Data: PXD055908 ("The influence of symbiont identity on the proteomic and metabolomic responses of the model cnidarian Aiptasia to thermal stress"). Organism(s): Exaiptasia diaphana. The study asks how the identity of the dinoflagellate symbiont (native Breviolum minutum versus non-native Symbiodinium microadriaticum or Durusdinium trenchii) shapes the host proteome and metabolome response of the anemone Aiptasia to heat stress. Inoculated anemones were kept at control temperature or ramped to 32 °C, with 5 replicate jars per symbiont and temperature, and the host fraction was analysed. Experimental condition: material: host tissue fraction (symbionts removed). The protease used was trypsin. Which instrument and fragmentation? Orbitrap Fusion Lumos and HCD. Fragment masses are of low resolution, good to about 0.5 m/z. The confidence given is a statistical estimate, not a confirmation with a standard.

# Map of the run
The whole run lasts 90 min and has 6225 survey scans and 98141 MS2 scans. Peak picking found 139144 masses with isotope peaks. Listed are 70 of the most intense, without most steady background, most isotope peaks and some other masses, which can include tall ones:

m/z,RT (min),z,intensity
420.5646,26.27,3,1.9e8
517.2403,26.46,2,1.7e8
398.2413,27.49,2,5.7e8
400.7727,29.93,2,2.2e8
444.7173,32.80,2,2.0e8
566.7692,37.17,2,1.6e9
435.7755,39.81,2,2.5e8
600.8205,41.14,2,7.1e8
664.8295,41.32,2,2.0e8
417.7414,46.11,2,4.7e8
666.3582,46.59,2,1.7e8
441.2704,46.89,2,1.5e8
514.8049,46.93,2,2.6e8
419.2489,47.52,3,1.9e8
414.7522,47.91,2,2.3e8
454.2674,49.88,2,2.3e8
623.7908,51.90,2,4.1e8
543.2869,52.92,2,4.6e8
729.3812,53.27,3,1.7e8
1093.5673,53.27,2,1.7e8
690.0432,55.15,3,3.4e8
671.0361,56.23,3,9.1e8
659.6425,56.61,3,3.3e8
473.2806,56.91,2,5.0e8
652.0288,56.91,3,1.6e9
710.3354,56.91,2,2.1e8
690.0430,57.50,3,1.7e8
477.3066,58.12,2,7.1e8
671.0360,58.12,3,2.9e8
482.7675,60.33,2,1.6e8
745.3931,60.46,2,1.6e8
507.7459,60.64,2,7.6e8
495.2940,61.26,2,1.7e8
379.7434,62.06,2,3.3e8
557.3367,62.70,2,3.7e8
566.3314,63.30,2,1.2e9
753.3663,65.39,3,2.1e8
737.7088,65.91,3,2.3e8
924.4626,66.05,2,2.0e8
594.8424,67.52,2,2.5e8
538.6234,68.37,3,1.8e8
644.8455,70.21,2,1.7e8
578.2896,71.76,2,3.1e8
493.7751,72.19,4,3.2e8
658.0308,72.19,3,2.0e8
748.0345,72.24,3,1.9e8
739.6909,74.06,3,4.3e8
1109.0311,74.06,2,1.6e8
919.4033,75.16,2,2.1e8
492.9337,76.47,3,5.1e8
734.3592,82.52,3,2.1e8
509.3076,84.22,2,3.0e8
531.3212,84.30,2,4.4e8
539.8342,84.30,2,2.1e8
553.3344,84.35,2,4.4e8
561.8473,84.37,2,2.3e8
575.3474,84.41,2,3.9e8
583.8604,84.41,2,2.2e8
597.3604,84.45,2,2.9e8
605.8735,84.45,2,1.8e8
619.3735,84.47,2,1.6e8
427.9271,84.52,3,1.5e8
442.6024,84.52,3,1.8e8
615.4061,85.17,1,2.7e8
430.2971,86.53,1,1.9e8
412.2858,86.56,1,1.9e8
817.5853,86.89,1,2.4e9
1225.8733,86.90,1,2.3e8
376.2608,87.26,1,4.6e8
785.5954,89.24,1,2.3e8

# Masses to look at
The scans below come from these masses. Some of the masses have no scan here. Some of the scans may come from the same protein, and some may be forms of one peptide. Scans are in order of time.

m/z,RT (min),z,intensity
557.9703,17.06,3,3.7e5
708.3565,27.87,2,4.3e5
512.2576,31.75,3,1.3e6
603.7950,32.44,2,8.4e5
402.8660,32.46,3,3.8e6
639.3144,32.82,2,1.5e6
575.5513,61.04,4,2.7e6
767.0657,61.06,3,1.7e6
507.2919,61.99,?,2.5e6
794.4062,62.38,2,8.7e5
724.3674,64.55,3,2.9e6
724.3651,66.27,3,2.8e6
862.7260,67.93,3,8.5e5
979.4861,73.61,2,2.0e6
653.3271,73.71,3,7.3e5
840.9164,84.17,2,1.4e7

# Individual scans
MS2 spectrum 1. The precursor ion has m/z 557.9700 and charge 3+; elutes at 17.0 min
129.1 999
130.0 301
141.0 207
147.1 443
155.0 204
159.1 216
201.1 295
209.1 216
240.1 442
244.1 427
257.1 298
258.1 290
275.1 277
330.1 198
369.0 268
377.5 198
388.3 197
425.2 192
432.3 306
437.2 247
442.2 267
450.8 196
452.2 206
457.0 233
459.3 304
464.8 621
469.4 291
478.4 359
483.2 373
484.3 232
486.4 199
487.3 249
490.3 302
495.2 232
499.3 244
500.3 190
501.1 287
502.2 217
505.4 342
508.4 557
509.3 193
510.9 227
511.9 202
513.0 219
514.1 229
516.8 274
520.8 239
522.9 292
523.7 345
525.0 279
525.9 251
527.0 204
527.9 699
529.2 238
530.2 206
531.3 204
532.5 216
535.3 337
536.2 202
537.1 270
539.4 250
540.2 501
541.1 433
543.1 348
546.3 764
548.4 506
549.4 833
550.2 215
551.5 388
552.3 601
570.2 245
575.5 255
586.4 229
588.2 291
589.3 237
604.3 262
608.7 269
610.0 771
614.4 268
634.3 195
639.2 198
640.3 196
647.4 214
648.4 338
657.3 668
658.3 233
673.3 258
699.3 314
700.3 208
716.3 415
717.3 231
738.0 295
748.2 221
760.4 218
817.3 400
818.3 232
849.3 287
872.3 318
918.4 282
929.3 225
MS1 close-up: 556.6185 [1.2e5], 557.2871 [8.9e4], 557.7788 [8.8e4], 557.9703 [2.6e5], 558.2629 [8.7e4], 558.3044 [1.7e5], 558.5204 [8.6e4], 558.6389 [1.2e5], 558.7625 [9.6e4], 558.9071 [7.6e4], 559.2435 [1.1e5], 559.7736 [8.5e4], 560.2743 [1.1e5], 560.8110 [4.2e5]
Peak assignments: 147.1: y1 +K, 275.1: y2 +Q, 388.3: y3 +I, 459.3: y4 +A, 588.2: y5 +E, 716.3: y6 +Q, 817.3: y7 +T, 918.4: y8 +T, 508.4: y9²⁺ +P, 657.3: b6, 543.1: b10²⁺, 699.3: b13²⁺ +EAI, 129.1: y1-H2O or b2²⁺, 257.1: b2 or y2-H2O, 658.3: b6 13C, 717.3: y6 13C, 818.3: y7 13C
First choice: KKAEEAPTTQEAIQK (prob. 0.99)
Source protein: Charged multivesicular body protein 4b (A0A913XAQ2)

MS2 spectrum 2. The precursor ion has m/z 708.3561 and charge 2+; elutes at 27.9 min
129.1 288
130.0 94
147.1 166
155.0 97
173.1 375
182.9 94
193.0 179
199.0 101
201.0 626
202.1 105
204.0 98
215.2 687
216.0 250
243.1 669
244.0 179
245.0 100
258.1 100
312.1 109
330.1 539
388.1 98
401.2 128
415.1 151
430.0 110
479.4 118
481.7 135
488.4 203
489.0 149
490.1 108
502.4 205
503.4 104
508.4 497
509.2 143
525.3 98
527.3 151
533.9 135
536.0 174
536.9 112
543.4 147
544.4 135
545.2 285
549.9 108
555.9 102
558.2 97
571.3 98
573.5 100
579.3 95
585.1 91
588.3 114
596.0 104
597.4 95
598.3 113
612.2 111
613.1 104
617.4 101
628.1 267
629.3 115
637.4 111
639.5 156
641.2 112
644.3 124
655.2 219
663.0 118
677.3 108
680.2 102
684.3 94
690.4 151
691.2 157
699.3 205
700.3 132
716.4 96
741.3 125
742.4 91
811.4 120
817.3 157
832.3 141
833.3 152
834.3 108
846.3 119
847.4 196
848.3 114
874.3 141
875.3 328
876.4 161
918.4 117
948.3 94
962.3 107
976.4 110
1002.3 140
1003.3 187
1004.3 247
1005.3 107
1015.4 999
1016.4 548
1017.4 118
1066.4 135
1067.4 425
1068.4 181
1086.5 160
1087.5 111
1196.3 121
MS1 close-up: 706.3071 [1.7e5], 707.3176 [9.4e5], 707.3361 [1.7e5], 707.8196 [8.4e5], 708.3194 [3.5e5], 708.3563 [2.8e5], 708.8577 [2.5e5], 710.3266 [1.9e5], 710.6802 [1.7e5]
Compared with scan 1, the neutral mass is about 256.19 Da lighter. Shared peaks include that scan's y1, y3, y5, y6, y7, y8 and y9²⁺. Moved by the same mass: that scan's b6 to 401.2 (b4 here).
Peak assignments: 147.1: y1 +K, 388.1: y3 +IQ, 588.3: y5 +EA, 716.4: y6 +Q, 817.3: y7 +T, 918.4: y8 +T, 1015.4: y9 +P, 508.4: y9²⁺, 1086.5: y10 +A, 201.0: b2 +AE, 330.1: b3 +E, 401.2: b4 +A, 129.1: y1-H2O, 182.9: b2-H2O, 312.1: b3-H2O, 811.4: b8-NH3, 173.1: a2, 1016.4: y9 13C, 1087.5: y10 13C
First choice: AEEAPTTQEAIQK (prob. 0.99)
Source protein: Charged multivesicular body protein 4b (A0A913XAQ2)

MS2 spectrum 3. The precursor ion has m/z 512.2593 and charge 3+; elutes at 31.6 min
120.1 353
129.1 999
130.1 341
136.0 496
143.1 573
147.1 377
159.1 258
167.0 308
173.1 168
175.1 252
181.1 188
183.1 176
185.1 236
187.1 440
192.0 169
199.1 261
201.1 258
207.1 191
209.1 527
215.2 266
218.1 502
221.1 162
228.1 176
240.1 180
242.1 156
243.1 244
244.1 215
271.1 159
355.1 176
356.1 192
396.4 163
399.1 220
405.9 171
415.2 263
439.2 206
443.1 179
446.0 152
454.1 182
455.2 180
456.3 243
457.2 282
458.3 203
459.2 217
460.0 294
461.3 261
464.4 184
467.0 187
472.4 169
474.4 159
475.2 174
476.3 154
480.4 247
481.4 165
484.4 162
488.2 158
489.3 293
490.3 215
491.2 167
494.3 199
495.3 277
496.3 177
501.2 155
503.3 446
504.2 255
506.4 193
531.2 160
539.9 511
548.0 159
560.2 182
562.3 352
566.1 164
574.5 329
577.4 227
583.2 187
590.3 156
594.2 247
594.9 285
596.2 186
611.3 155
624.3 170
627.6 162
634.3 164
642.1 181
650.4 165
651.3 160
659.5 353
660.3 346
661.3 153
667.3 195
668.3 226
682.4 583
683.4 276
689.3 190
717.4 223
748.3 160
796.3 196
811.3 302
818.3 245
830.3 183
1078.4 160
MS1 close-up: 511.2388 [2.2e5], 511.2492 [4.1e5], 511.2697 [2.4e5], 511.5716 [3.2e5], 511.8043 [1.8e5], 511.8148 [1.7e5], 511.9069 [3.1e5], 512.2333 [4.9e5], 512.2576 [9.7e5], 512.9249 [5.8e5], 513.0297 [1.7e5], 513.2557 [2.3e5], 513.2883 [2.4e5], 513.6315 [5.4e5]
Peak assignments: 147.1: y1 +K, 218.1: y2 +A, 167.0: y3²⁺ +D, 560.2: y5 +VK, 689.3: y6 +E, 818.3: y7 +E, 539.9: y9²⁺ +PY, 590.3: y10²⁺ +T, 209.1: b2 +AH, 356.1: b3 +F, 457.2: b4 +T, 717.4: b6 +PY, 488.2: b8²⁺ +EE, 659.5: b11²⁺ +VKD, 129.1: y1-H2O, 181.1: a2, 506.4: precursor-H2O³⁺, 120.1: immonium F, 136.0: immonium Y
First choice: AHFTPYEEVKDAK (prob. 0.99)
Source protein: MD-2-related lipid-recognition domain-containing protein (A0A913X082)

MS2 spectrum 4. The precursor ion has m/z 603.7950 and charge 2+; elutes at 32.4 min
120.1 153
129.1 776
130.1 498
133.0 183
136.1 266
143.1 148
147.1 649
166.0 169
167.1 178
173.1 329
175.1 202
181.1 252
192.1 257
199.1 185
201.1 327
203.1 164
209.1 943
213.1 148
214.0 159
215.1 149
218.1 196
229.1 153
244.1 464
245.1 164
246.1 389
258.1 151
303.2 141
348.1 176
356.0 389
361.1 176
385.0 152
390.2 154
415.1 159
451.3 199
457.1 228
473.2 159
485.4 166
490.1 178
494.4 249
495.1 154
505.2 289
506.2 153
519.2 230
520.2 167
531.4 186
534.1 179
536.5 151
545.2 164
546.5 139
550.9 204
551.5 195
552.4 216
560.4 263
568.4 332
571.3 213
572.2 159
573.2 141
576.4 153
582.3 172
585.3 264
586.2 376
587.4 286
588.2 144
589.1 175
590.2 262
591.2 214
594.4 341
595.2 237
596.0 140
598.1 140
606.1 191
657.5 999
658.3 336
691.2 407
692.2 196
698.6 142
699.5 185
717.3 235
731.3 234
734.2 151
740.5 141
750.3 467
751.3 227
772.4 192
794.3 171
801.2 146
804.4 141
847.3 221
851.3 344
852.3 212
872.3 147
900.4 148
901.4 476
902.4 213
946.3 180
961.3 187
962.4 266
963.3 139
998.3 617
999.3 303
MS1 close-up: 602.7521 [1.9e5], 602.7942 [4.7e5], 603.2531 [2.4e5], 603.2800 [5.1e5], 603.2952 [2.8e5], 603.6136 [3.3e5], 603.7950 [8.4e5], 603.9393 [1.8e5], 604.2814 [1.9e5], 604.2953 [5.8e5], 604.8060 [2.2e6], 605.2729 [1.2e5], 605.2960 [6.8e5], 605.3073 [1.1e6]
Peak assignments: 147.1: y1 +K, 246.1: y2 +V, 361.1: y3 +D, 750.3: y6 +PYE, 851.3: y7 +T, 998.3: y8 +F, 568.4: y9²⁺ +H, 209.1: b2 +AH, 356.0: b3 +F, 457.1: b4 +T, 717.3: b6 +PY, 961.3: b8 +ED, 129.1: y1-H2O, 229.1: y2-NH3, 473.2: y4-NH3, 181.1: a2, 594.4: precursor-H2O²⁺, 120.1: immonium F, 136.1: immonium Y, 751.3: y6 13C, 852.3: y7 13C, 999.3: y8 13C
First choice: AHFTPYEDVK (prob. 0.99)
Source protein: a variant or close relative of MD-2-related lipid-recognition domain-containing protein (A0A913X082)

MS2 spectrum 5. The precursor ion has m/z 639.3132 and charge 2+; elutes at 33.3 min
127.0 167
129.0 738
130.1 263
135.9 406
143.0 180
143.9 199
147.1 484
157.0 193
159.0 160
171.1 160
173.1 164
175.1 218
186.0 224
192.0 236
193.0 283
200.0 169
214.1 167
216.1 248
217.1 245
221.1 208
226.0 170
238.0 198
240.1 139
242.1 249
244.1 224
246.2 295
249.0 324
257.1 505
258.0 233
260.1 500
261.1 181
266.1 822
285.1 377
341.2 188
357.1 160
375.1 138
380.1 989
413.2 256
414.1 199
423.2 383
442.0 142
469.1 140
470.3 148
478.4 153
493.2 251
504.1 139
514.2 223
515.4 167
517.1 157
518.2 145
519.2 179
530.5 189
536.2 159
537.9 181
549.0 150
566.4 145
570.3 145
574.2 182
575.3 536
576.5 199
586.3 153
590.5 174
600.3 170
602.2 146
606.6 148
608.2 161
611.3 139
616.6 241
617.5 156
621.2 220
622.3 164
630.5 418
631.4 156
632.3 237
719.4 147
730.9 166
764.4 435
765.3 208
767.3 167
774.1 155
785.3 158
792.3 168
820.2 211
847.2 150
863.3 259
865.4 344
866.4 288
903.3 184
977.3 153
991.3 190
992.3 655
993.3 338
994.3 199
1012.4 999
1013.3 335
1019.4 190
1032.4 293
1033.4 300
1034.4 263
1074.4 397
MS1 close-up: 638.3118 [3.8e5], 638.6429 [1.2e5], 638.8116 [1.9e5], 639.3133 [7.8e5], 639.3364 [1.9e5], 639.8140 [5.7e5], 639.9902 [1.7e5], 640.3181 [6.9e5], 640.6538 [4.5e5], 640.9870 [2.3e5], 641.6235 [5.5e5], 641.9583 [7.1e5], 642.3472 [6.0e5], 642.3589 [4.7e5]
Peak assignments: 147.1: y1 +K, 246.2: y2 +V, 375.1: y3 +E, 504.1: y4 +E, 764.4: y6 +PY, 865.4: y7 +T, 1012.4: y8 +F, 266.1: b2 +AH[Carbamidomethyl], 413.2: b3 +F, 514.2: b4 +T, 611.3: b5 +P, 903.3: b7 +YE, 1032.4: b8 +E, 129.0: y1-H2O, 238.0: a2, 630.5: precursor-H2O²⁺, 135.9: immonium Y, 765.3: y6 13C, 1013.3: y8 13C
First choice: AH[Carbamidomethyl]FTPYEEVK (prob. 0.50); [Carbamidomethyl]-AHFTPYEEVK (prob. 0.40)
Positional isomers that this scan does not fully resolve.
Source protein: MD-2-related lipid-recognition domain-containing protein (A0A913X082)

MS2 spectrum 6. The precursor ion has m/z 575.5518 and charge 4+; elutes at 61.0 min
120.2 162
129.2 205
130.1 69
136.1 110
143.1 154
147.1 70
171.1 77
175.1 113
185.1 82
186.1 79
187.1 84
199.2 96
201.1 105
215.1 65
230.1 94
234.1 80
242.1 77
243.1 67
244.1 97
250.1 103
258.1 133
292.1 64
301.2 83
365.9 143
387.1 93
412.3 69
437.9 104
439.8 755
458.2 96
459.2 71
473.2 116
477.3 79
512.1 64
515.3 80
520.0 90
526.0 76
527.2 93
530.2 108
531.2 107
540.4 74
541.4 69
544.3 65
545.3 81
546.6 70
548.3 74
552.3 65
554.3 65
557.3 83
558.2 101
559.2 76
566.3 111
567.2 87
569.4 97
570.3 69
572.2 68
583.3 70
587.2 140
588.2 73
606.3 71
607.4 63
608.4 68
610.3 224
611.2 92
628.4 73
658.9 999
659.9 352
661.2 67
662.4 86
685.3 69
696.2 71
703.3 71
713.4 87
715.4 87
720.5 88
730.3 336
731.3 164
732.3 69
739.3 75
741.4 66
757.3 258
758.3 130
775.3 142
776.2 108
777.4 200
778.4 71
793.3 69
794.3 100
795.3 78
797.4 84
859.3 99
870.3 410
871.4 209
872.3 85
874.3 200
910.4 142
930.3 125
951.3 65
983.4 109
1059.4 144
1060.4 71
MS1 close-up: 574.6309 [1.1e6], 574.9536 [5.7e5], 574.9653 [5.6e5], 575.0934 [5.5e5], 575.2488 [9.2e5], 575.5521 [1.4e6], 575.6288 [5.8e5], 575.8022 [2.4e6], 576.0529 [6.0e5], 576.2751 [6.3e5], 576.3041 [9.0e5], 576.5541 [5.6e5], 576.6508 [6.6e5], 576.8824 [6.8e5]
Peak assignments: 175.1: y1 +R, 473.2: y4 +GLK, 730.3: y6 +PC[Carbamidomethyl], 859.3: y7 +E, 930.3: y8 +A, 1059.4: y9 +E, 530.2: y9²⁺, 658.9: y11²⁺ +PC[Carbamidomethyl], 439.8: y11³⁺, 715.4: y12²⁺ +I, 258.1: b5²⁺, 628.4: b6 +L, 757.3: b7 +E, 870.3: b8 +I, 983.4: b9 +I, 685.3: b12²⁺ +PC[Carbamidomethyl]E, 739.3: b7-H2O, 610.3: y10²⁺ or b6-H2O, 731.3: y6 13C, 758.3: b7 13C, 871.4: b8 13C, 1060.4: y9 13C
First choice: GKLSELEIIPC[Carbamidomethyl]EAEPC[Carbamidomethyl]GLKR (prob. 0.99)
Source protein: MD-2-related lipid-recognition domain-containing protein (A0A913X082)

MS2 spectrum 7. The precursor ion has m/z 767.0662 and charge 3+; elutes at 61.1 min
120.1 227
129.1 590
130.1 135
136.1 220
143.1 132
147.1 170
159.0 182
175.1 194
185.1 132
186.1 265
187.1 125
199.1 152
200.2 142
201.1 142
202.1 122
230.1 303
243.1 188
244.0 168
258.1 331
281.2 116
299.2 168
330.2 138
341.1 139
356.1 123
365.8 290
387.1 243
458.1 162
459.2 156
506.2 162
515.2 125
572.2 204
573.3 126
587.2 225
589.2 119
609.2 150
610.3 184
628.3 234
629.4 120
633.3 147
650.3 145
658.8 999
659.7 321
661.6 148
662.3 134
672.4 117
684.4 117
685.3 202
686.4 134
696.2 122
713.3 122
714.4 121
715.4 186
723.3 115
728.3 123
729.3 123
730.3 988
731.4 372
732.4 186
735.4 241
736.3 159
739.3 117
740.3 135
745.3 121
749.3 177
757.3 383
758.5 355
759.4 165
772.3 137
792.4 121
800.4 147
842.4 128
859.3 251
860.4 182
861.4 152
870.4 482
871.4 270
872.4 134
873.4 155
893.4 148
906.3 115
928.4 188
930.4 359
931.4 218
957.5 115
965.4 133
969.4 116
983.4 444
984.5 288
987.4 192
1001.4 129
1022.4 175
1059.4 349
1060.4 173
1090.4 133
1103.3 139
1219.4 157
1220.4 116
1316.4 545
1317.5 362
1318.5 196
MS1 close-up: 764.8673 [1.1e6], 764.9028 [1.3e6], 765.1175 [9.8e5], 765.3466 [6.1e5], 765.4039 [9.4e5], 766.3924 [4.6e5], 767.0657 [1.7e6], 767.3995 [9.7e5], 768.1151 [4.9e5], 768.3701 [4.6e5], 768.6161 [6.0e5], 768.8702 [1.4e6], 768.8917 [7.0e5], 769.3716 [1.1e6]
The same neutral mass as scan 6, in a different charge state and at about the same time. Recurring here: that scan's b12²⁺, y1, y6, y7, y8, y9, y11²⁺ and y12²⁺.
Peak assignments: 175.1: y1 +R, 633.3: y5, 730.3: y6 +P, 859.3: y7 +E, 930.4: y8 +A, 1059.4: y9 +E, 1219.4: y10 +C[Carbamidomethyl], 1316.4: y11 +P, 658.8: y11²⁺, 715.4: y12²⁺ +I, 772.3: y13²⁺ +I, 893.4: y15²⁺ +LE, 957.5: y16²⁺ +E, 1001.4: y17²⁺ +S, 186.1: b2 +GK, 299.2: b3 +L, 515.2: b5 +SE, 258.1: b5²⁺, 628.3: b6 +L, 757.3: b7 +E, 870.4: b8 +I, 983.4: b9 +I, 685.3: b12²⁺ +PC[Carbamidomethyl]E, 713.3: y6-NH3, 739.3: b7-H2O, 740.3: b7-NH3, 729.3: a7, 610.3: y10²⁺ or b6-H2O, 629.4: b6 13C, 731.4: y6 13C, 871.4: b8 13C, 931.4: y8 13C, 984.5: b9 13C, 1060.4: y9 13C, 1220.4: y10 13C, 1317.5: y11 13C
First choice: GKLSELEIIPC[Carbamidomethyl]EAEPC[Carbamidomethyl]GLKR (prob. 0.99)
Source protein: MD-2-related lipid-recognition domain-containing protein (A0A913X082)

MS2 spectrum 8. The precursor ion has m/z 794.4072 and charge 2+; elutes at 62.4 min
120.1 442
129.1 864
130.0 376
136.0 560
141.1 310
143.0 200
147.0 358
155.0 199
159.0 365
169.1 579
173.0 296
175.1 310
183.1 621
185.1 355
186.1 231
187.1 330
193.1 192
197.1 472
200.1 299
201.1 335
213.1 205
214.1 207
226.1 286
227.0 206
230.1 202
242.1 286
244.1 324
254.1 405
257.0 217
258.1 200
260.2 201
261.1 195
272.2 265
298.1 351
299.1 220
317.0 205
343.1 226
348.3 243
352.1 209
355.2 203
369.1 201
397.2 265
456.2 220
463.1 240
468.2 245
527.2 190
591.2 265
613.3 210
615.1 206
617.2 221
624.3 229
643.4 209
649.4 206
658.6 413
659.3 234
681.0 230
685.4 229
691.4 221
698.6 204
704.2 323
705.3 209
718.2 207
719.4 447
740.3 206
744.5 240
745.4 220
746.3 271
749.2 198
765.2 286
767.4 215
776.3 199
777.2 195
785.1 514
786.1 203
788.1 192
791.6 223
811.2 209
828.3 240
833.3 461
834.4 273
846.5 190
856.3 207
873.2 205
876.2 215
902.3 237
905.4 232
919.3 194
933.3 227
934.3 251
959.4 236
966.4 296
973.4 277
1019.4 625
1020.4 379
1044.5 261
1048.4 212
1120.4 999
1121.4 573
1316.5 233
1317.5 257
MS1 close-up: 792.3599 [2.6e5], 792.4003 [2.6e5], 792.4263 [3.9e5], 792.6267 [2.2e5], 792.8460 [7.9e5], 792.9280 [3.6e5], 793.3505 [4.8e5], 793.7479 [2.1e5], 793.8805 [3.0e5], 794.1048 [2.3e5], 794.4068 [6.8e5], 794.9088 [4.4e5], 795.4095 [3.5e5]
Peak assignments: 147.0: y1 +K, 463.1: y4 +DSN, 591.2: y5 +Q, 704.2: y6 +L, 833.3: y7 +E, 1019.4: y8 +W, 1120.4: y9 +T, 1316.5: y11 +PV, 658.6: y11²⁺, 201.1: b2 +IS, 272.2: b3 +A, 369.1: b4 +P, 468.2: b5 +V, 129.1: y1-H2O, 183.1: b2-H2O, 254.1: b3-H2O, 173.0: a2, 244.1: a3, 785.1: precursor-H2O²⁺, 159.0: immonium W, 834.4: y7 13C, 1020.4: y8 13C, 1121.4: y9 13C
First choice: ISAPVTWELQDSNK (prob. 0.99)
Source protein: MD-2-related lipid-recognition domain-containing protein (A0A913X082)

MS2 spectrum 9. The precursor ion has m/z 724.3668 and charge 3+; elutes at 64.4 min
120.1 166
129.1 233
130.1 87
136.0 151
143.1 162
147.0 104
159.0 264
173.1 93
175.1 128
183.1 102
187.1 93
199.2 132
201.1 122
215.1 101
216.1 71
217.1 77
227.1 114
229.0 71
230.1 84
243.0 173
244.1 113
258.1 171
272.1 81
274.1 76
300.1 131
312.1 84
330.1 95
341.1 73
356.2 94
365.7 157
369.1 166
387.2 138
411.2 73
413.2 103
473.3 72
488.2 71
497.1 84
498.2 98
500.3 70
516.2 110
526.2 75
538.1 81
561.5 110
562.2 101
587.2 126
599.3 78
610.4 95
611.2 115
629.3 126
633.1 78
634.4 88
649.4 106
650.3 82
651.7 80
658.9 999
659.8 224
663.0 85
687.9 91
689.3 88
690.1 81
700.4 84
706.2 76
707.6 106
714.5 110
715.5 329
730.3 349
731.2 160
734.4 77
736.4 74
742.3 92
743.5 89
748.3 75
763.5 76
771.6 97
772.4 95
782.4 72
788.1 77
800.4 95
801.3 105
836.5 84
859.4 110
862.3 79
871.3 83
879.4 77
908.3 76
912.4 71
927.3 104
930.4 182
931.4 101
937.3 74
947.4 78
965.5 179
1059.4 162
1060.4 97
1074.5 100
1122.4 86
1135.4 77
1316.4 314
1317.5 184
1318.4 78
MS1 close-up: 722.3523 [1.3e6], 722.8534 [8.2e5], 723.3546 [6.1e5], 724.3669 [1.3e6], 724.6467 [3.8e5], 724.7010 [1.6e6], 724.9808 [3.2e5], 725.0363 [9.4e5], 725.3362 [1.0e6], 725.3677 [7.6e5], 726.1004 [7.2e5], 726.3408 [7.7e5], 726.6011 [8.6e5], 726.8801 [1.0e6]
Peak assignments: 175.1: y1 +R, 473.3: y4 +GLK, 633.1: y5 +C[Carbamidomethyl], 730.3: y6 +P, 365.7: y6²⁺, 859.4: y7 +E, 930.4: y8 +A, 1059.4: y9 +E, 610.4: y10²⁺ +C[Carbamidomethyl], 1316.4: y11 +P, 658.9: y11²⁺, 715.5: y12²⁺ +I, 836.5: y14²⁺ +EI, 201.1: b2 +LS, 387.2: b3 +E[Carbamidomethyl], 500.3: b4 +L, 629.3: b5 +E, 742.3: b6 +I, 912.4: y8-H2O, 611.2: b5-H2O, 173.1: a2, 731.2: y6 13C, 931.4: y8 13C, 1060.4: y9 13C, 1317.5: y11 13C
First choice: LSE[Carbamidomethyl]LEIIPC[Carbamidomethyl]EAEPC[Carbamidomethyl]GLKR (prob. 0.50); [Carbamidomethyl]-LSELEIIPC[Carbamidomethyl]EAEPC[Carbamidomethyl]GLKR (prob. 0.25)
Positional isomers that this scan does not fully resolve.
Source protein: MD-2-related lipid-recognition domain-containing protein (A0A913X082), if the peptide is right

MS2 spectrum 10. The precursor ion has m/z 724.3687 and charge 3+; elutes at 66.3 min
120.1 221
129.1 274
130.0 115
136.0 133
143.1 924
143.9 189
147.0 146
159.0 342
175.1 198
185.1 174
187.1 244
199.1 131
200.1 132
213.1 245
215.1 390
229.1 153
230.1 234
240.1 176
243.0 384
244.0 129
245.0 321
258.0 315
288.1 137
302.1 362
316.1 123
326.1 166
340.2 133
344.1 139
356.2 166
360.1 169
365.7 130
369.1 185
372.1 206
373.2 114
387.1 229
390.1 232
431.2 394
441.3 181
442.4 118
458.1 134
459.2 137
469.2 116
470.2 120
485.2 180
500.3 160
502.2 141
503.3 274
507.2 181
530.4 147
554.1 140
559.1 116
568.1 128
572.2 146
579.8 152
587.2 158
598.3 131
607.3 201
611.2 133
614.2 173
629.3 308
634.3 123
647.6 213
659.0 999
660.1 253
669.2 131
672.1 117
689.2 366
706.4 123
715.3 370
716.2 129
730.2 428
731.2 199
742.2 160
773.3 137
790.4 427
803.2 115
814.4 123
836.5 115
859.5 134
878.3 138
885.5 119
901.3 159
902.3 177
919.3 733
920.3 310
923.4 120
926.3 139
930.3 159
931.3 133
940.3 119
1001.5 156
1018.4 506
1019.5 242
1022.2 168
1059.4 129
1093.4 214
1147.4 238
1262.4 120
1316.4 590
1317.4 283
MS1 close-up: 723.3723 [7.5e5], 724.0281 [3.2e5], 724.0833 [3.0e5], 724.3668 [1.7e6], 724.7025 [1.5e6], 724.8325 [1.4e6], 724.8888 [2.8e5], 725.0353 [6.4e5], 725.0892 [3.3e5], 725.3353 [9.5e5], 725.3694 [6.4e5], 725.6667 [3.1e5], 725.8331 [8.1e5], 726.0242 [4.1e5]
Against scan 7, this peptide measures about 128.09 Da lighter. Recurring here: that scan's y1, y6, y8, y9, y11, y11²⁺ and y12²⁺. Moved by the same mass: that scan's b5 to 387.1 (b3 here), b6 to 500.3 (b4 here), b7 to 629.3 (b5 here), b8 to 742.2 (b6 here).
Peak assignments: 175.1: y1 +R, 730.2: y6, 365.7: y6²⁺, 930.3: y8 +AE, 1059.4: y9 +E, 530.4: y9²⁺, 1316.4: y11 +PC[Carbamidomethyl], 659.0: y11²⁺, 715.3: y12²⁺ +I, 836.5: y14²⁺ +EI, 258.0: b2 +[Carbamidomethyl]-LS, 387.1: b3 +E, 500.3: b4 +L, 629.3: b5 +E, 742.2: b6 +I, 878.3: b15²⁺, 369.1: b3-H2O, 611.2: b5-H2O, 143.1: a1, 230.1: a2, 731.2: y6 13C, 1317.4: y11 13C
First choice: [Carbamidomethyl]-LSELEIIPC[Carbamidomethyl]EAEPC[Carbamidomethyl]GLKR (prob. 0.85)
Source protein: MD-2-related lipid-recognition domain-containing protein (A0A913X082)

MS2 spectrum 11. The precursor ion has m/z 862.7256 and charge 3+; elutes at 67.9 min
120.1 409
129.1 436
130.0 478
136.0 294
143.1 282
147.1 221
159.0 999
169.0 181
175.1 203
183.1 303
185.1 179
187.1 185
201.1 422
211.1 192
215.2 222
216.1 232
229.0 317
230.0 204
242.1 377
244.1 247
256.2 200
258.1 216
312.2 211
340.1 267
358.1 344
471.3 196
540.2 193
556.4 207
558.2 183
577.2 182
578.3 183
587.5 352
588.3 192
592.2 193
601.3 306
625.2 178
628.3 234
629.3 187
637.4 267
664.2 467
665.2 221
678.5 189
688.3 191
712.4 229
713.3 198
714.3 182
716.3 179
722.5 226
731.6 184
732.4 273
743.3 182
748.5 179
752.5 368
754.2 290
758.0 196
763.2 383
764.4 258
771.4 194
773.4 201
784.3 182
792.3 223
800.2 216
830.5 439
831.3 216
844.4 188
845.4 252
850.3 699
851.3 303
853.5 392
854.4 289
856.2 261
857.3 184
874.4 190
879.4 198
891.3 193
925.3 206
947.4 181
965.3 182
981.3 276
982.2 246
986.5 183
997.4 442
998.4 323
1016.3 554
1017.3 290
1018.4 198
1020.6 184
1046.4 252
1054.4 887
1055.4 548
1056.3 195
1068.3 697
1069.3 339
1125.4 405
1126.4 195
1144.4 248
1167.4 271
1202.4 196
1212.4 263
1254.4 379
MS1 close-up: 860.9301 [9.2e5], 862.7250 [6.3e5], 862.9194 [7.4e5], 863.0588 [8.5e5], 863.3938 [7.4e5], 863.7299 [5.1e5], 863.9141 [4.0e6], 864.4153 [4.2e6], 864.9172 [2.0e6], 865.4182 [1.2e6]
Peak assignments: 147.1: y1 +K, 577.2: y5, 664.2: y6 +S, 763.2: y7 +V, 850.3: y8 +S, 997.4: y9 +F, 1054.4: y10 +G, 1125.4: y11 +A, 1212.4: y12 +S, 256.2: b3 +AAI, 856.2: b9, 1016.3: b10 +C[Carbamidomethyl], 1202.4: b11 +W, 637.4: b12²⁺ +A, 731.6: b14²⁺ +TS, 130.0: y1-NH3, 628.3: b12-H2O²⁺, 120.1: immonium F, 159.0: immonium W, 665.2: y6 13C, 851.3: y8 13C, 857.3: b9 13C, 998.4: y9 13C, 1017.3: b10 13C, 1055.4: y10 13C, 1126.4: y11 13C
First choice: AAIFGHDGSC[Carbamidomethyl]WATSAGFSVSTEEAK (prob. 0.99)
Source protein: Profilin (A0A913XQW5)

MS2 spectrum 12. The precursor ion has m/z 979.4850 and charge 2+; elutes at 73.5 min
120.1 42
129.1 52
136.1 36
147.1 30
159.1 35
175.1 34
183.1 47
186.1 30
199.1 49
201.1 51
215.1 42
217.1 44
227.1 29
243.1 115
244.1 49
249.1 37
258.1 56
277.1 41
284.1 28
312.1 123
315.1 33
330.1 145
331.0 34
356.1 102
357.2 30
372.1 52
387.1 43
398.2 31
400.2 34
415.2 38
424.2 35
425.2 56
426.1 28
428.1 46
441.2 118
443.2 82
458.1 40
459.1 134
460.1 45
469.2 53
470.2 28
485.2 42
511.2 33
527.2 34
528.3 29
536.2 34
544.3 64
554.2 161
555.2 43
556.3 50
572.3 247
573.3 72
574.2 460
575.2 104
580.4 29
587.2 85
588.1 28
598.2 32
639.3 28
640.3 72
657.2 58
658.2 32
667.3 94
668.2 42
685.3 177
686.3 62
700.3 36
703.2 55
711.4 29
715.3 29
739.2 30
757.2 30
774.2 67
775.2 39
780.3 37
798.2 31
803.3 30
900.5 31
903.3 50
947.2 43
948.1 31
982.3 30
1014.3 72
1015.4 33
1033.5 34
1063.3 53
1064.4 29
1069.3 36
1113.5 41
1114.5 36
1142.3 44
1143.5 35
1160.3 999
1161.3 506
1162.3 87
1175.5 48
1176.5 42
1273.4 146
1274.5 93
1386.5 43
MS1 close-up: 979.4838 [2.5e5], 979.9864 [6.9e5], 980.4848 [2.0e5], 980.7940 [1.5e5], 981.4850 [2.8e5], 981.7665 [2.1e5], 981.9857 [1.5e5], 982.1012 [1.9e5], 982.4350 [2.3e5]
Peak assignments: 147.1: y1 +K, 574.2: y5, 703.2: y6 +E, 774.2: y7 +A, 903.3: y8 +E, 1063.3: y9 +C[Carbamidomethyl], 1160.3: y10 +P, 1273.4: y11 +I, 201.1: b2 +LS, 330.1: b3 +E, 443.2: b4 +L, 572.3: b5 +E, 685.3: b6 +I, 129.1: y1-H2O, 243.1: y2-NH3, 459.1: y4-H2O, 556.3: y5-H2O, 757.2: y7-NH3, 1142.3: y10-H2O, 183.1: b2-H2O, 312.1: b3-H2O, 425.2: b4-H2O, 554.2: b5-H2O, 667.3: b6-H2O, 780.3: b7-H2O, 415.2: a4, 544.3: a5, 657.2: a6, 555.2: b5-H2O 13C, 573.3: b5 13C, 575.2: y5 13C, 668.2: b6-H2O 13C, 775.2: y7 13C, 1064.4: y9 13C, 1161.3: y10 13C, 1274.5: y11 13C
First choice: LSELEIIPC[Carbamidomethyl]EAEPC[Carbamidomethyl]GLK (prob. 0.99)
Source protein: MD-2-related lipid-recognition domain-containing protein (A0A913X082)

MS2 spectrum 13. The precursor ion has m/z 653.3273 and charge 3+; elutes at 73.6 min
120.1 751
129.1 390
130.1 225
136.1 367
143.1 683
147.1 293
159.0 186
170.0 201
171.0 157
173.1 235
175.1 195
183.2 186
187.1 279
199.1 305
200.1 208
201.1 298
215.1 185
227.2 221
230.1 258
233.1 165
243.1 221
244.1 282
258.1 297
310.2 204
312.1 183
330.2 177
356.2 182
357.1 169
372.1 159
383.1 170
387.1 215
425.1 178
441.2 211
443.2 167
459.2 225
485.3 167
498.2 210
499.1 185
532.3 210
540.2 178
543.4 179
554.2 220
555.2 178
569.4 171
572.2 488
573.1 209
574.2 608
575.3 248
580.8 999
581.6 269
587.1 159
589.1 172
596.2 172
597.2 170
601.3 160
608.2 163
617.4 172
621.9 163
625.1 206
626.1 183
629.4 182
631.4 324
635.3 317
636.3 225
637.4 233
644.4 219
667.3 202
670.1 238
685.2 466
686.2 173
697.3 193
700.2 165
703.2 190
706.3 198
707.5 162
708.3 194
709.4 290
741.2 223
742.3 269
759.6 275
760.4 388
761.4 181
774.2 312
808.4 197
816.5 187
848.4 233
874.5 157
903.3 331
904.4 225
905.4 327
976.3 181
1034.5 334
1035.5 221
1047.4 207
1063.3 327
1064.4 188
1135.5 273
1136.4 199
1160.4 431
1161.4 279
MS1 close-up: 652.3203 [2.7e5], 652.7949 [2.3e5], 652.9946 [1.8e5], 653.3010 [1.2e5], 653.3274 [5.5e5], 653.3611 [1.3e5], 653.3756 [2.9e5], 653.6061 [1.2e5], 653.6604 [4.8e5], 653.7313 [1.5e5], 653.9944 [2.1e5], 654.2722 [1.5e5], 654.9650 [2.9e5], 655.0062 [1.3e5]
The same neutral mass as scan 12, at another charge and at about the same time. The peaks in common include that scan's b6, y1, y5, y6, y7, y8, y9 and y10.
Peak assignments: 147.1: y1 +K, 574.2: y5, 703.2: y6 +E, 774.2: y7 +A, 903.3: y8 +E, 1063.3: y9 +C[Carbamidomethyl], 532.3: y9²⁺, 1160.4: y10 +P, 580.8: y10²⁺, 637.4: y11²⁺ +I, 201.1: b2 +LS, 443.2: b4 +EL, 572.2: b5 +E, 685.2: b6 +I, 741.2: b13²⁺, 243.1: y2-NH3, 554.2: b5-H2O, 667.3: b6-H2O, 173.1: a2, 573.1: b5 13C, 575.3: y5 13C, 904.4: y8 13C, 1064.4: y9 13C, 1161.4: y10 13C
First choice: LSELEIIPC[Carbamidomethyl]EAEPC[Carbamidomethyl]GLK (prob. 0.99)
Source protein: MD-2-related lipid-recognition domain-containing protein (A0A913X082)

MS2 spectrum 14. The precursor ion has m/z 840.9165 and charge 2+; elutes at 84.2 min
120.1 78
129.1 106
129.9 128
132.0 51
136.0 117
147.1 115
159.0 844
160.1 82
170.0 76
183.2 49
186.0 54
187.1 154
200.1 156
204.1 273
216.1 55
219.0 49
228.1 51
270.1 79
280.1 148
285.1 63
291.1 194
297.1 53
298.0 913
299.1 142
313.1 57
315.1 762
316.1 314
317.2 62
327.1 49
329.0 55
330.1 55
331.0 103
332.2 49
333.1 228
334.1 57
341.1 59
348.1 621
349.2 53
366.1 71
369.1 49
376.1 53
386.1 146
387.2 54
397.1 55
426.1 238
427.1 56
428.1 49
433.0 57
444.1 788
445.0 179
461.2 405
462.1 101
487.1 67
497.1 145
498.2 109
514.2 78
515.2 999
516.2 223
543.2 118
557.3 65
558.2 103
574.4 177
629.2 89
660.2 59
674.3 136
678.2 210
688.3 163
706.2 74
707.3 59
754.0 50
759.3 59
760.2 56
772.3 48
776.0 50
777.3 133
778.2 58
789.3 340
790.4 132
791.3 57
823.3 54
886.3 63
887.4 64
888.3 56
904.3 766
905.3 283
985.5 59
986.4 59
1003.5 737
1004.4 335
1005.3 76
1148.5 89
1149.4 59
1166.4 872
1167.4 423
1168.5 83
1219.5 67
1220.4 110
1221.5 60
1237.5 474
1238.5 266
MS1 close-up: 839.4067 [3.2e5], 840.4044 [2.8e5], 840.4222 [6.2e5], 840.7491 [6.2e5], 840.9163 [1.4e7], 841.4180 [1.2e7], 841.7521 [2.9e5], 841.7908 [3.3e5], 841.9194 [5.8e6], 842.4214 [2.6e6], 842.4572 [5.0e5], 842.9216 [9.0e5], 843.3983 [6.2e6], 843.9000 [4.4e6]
Peak assignments: 147.1: y1 +K, 204.1: y2 +G, 291.1: y3 +S, 348.1: y4 +G, 461.2: y5 +L, 574.4: y6 +L, 688.3: y7 +N, 789.3: y8 +T, 904.3: y9 +D, 1003.5: y10 +V, 1166.4: y11 +Y, 1237.5: y12 +A, 129.9: b1 +[Acetyl]-S, 444.1: b3 +WQ, 515.2: b4 +A, 678.2: b5 +Y, 777.3: b6 +V, 1220.4: b10, 129.1: y1-H2O, 186.0: y2-H2O, 187.1: y2-NH3, 330.1: y4-H2O, 557.3: y6-NH3, 772.3: y8-NH3, 386.1: y8-H2O²⁺, 886.3: y9-H2O, 887.4: y9-NH3, 985.5: y10-H2O, 1148.5: y11-H2O, 1219.5: y12-H2O, 674.3: y13-H2O²⁺, 298.0: b2-H2O, 426.1: b3-H2O, 497.1: b4-H2O, 660.2: b5-H2O, 759.3: b6-H2O, 487.1: a4, 136.0: immonium Y, 159.0: immonium W, 445.0: b3 13C, 462.1: y5 13C, 516.2: b4 13C, 778.2: b6 13C, 790.4: y8 13C, 905.3: y9 13C, 1004.4: y10 13C, 1167.4: y11 13C, 1221.5: b10 13C, 1238.5: y12 13C
First choice: [Acetyl]-SWQAYVDTNLLGSGK (prob. 0.99)
Source protein: Profilin (A0A913XQW5)

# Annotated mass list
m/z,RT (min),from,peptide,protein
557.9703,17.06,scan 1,KKAEEAPTTQEAIQK,Charged multivesicular body protein 4b (A0A913XAQ2)
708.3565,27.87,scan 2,AEEAPTTQEAIQK,Charged multivesicular body protein 4b (A0A913XAQ2)
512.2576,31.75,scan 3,AHFTPYEEVKDAK,MD-2-related lipid-recognition domain-containing protein (A0A913X082)
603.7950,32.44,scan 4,AHFTPYEDVK,a variant or close relative of MD-2-related lipid-recognition domain-containing protein (A0A913X082)
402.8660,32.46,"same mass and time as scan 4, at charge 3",AHFTPYEDVK,a variant or close relative of MD-2-related lipid-recognition domain-containing protein (A0A913X082)
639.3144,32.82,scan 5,AH[Carbamidomethyl]FTPYEEVK (site uncertain),MD-2-related lipid-recognition domain-containing protein (A0A913X082)
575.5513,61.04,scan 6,GKLSELEIIPC[Carbamidomethyl]EAEPC[Carbamidomethyl]GLKR,MD-2-related lipid-recognition domain-containing protein (A0A913X082)
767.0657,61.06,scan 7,GKLSELEIIPC[Carbamidomethyl]EAEPC[Carbamidomethyl]GLKR,MD-2-related lipid-recognition domain-containing protein (A0A913X082)
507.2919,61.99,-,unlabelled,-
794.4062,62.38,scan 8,ISAPVTWELQDSNK,MD-2-related lipid-recognition domain-containing protein (A0A913X082)
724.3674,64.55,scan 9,LSE[Carbamidomethyl]LEIIPC[Carbamidomethyl]EAEPC[Carbamidomethyl]GLKR (only a guess),"MD-2-related lipid-recognition domain-containing protein (A0A913X082), if the peptide is right"
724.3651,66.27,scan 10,[Carbamidomethyl]-LSELEIIPC[Carbamidomethyl]EAEPC[Carbamidomethyl]GLKR,MD-2-related lipid-recognition domain-containing protein (A0A913X082)
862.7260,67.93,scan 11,AAIFGHDGSC[Carbamidomethyl]WATSAGFSVSTEEAK,Profilin (A0A913XQW5)
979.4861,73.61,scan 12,LSELEIIPC[Carbamidomethyl]EAEPC[Carbamidomethyl]GLK,MD-2-related lipid-recognition domain-containing protein (A0A913X082)
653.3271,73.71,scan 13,LSELEIIPC[Carbamidomethyl]EAEPC[Carbamidomethyl]GLK,MD-2-related lipid-recognition domain-containing protein (A0A913X082)
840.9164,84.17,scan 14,[Acetyl]-SWQAYVDTNLLGSGK,Profilin (A0A913XQW5)

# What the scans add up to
- Scans 1 and 2: 2 peptides of Charged multivesicular body protein 4b (A0A913XAQ2). These scans cover residues 8-22 of its 216 residues.
- Scans 3, 4, 5, 6, 7, 8, 10, 12 and 13: 7 peptides of MD-2-related lipid-recognition domain-containing protein (A0A913X082) or of its close relatives. Scan 9 may belong here too.
- Scans 11 and 14: 2 peptides of Profilin (A0A913XQW5). These scans cover residues 2-16 and 20-44 of its 125 residues.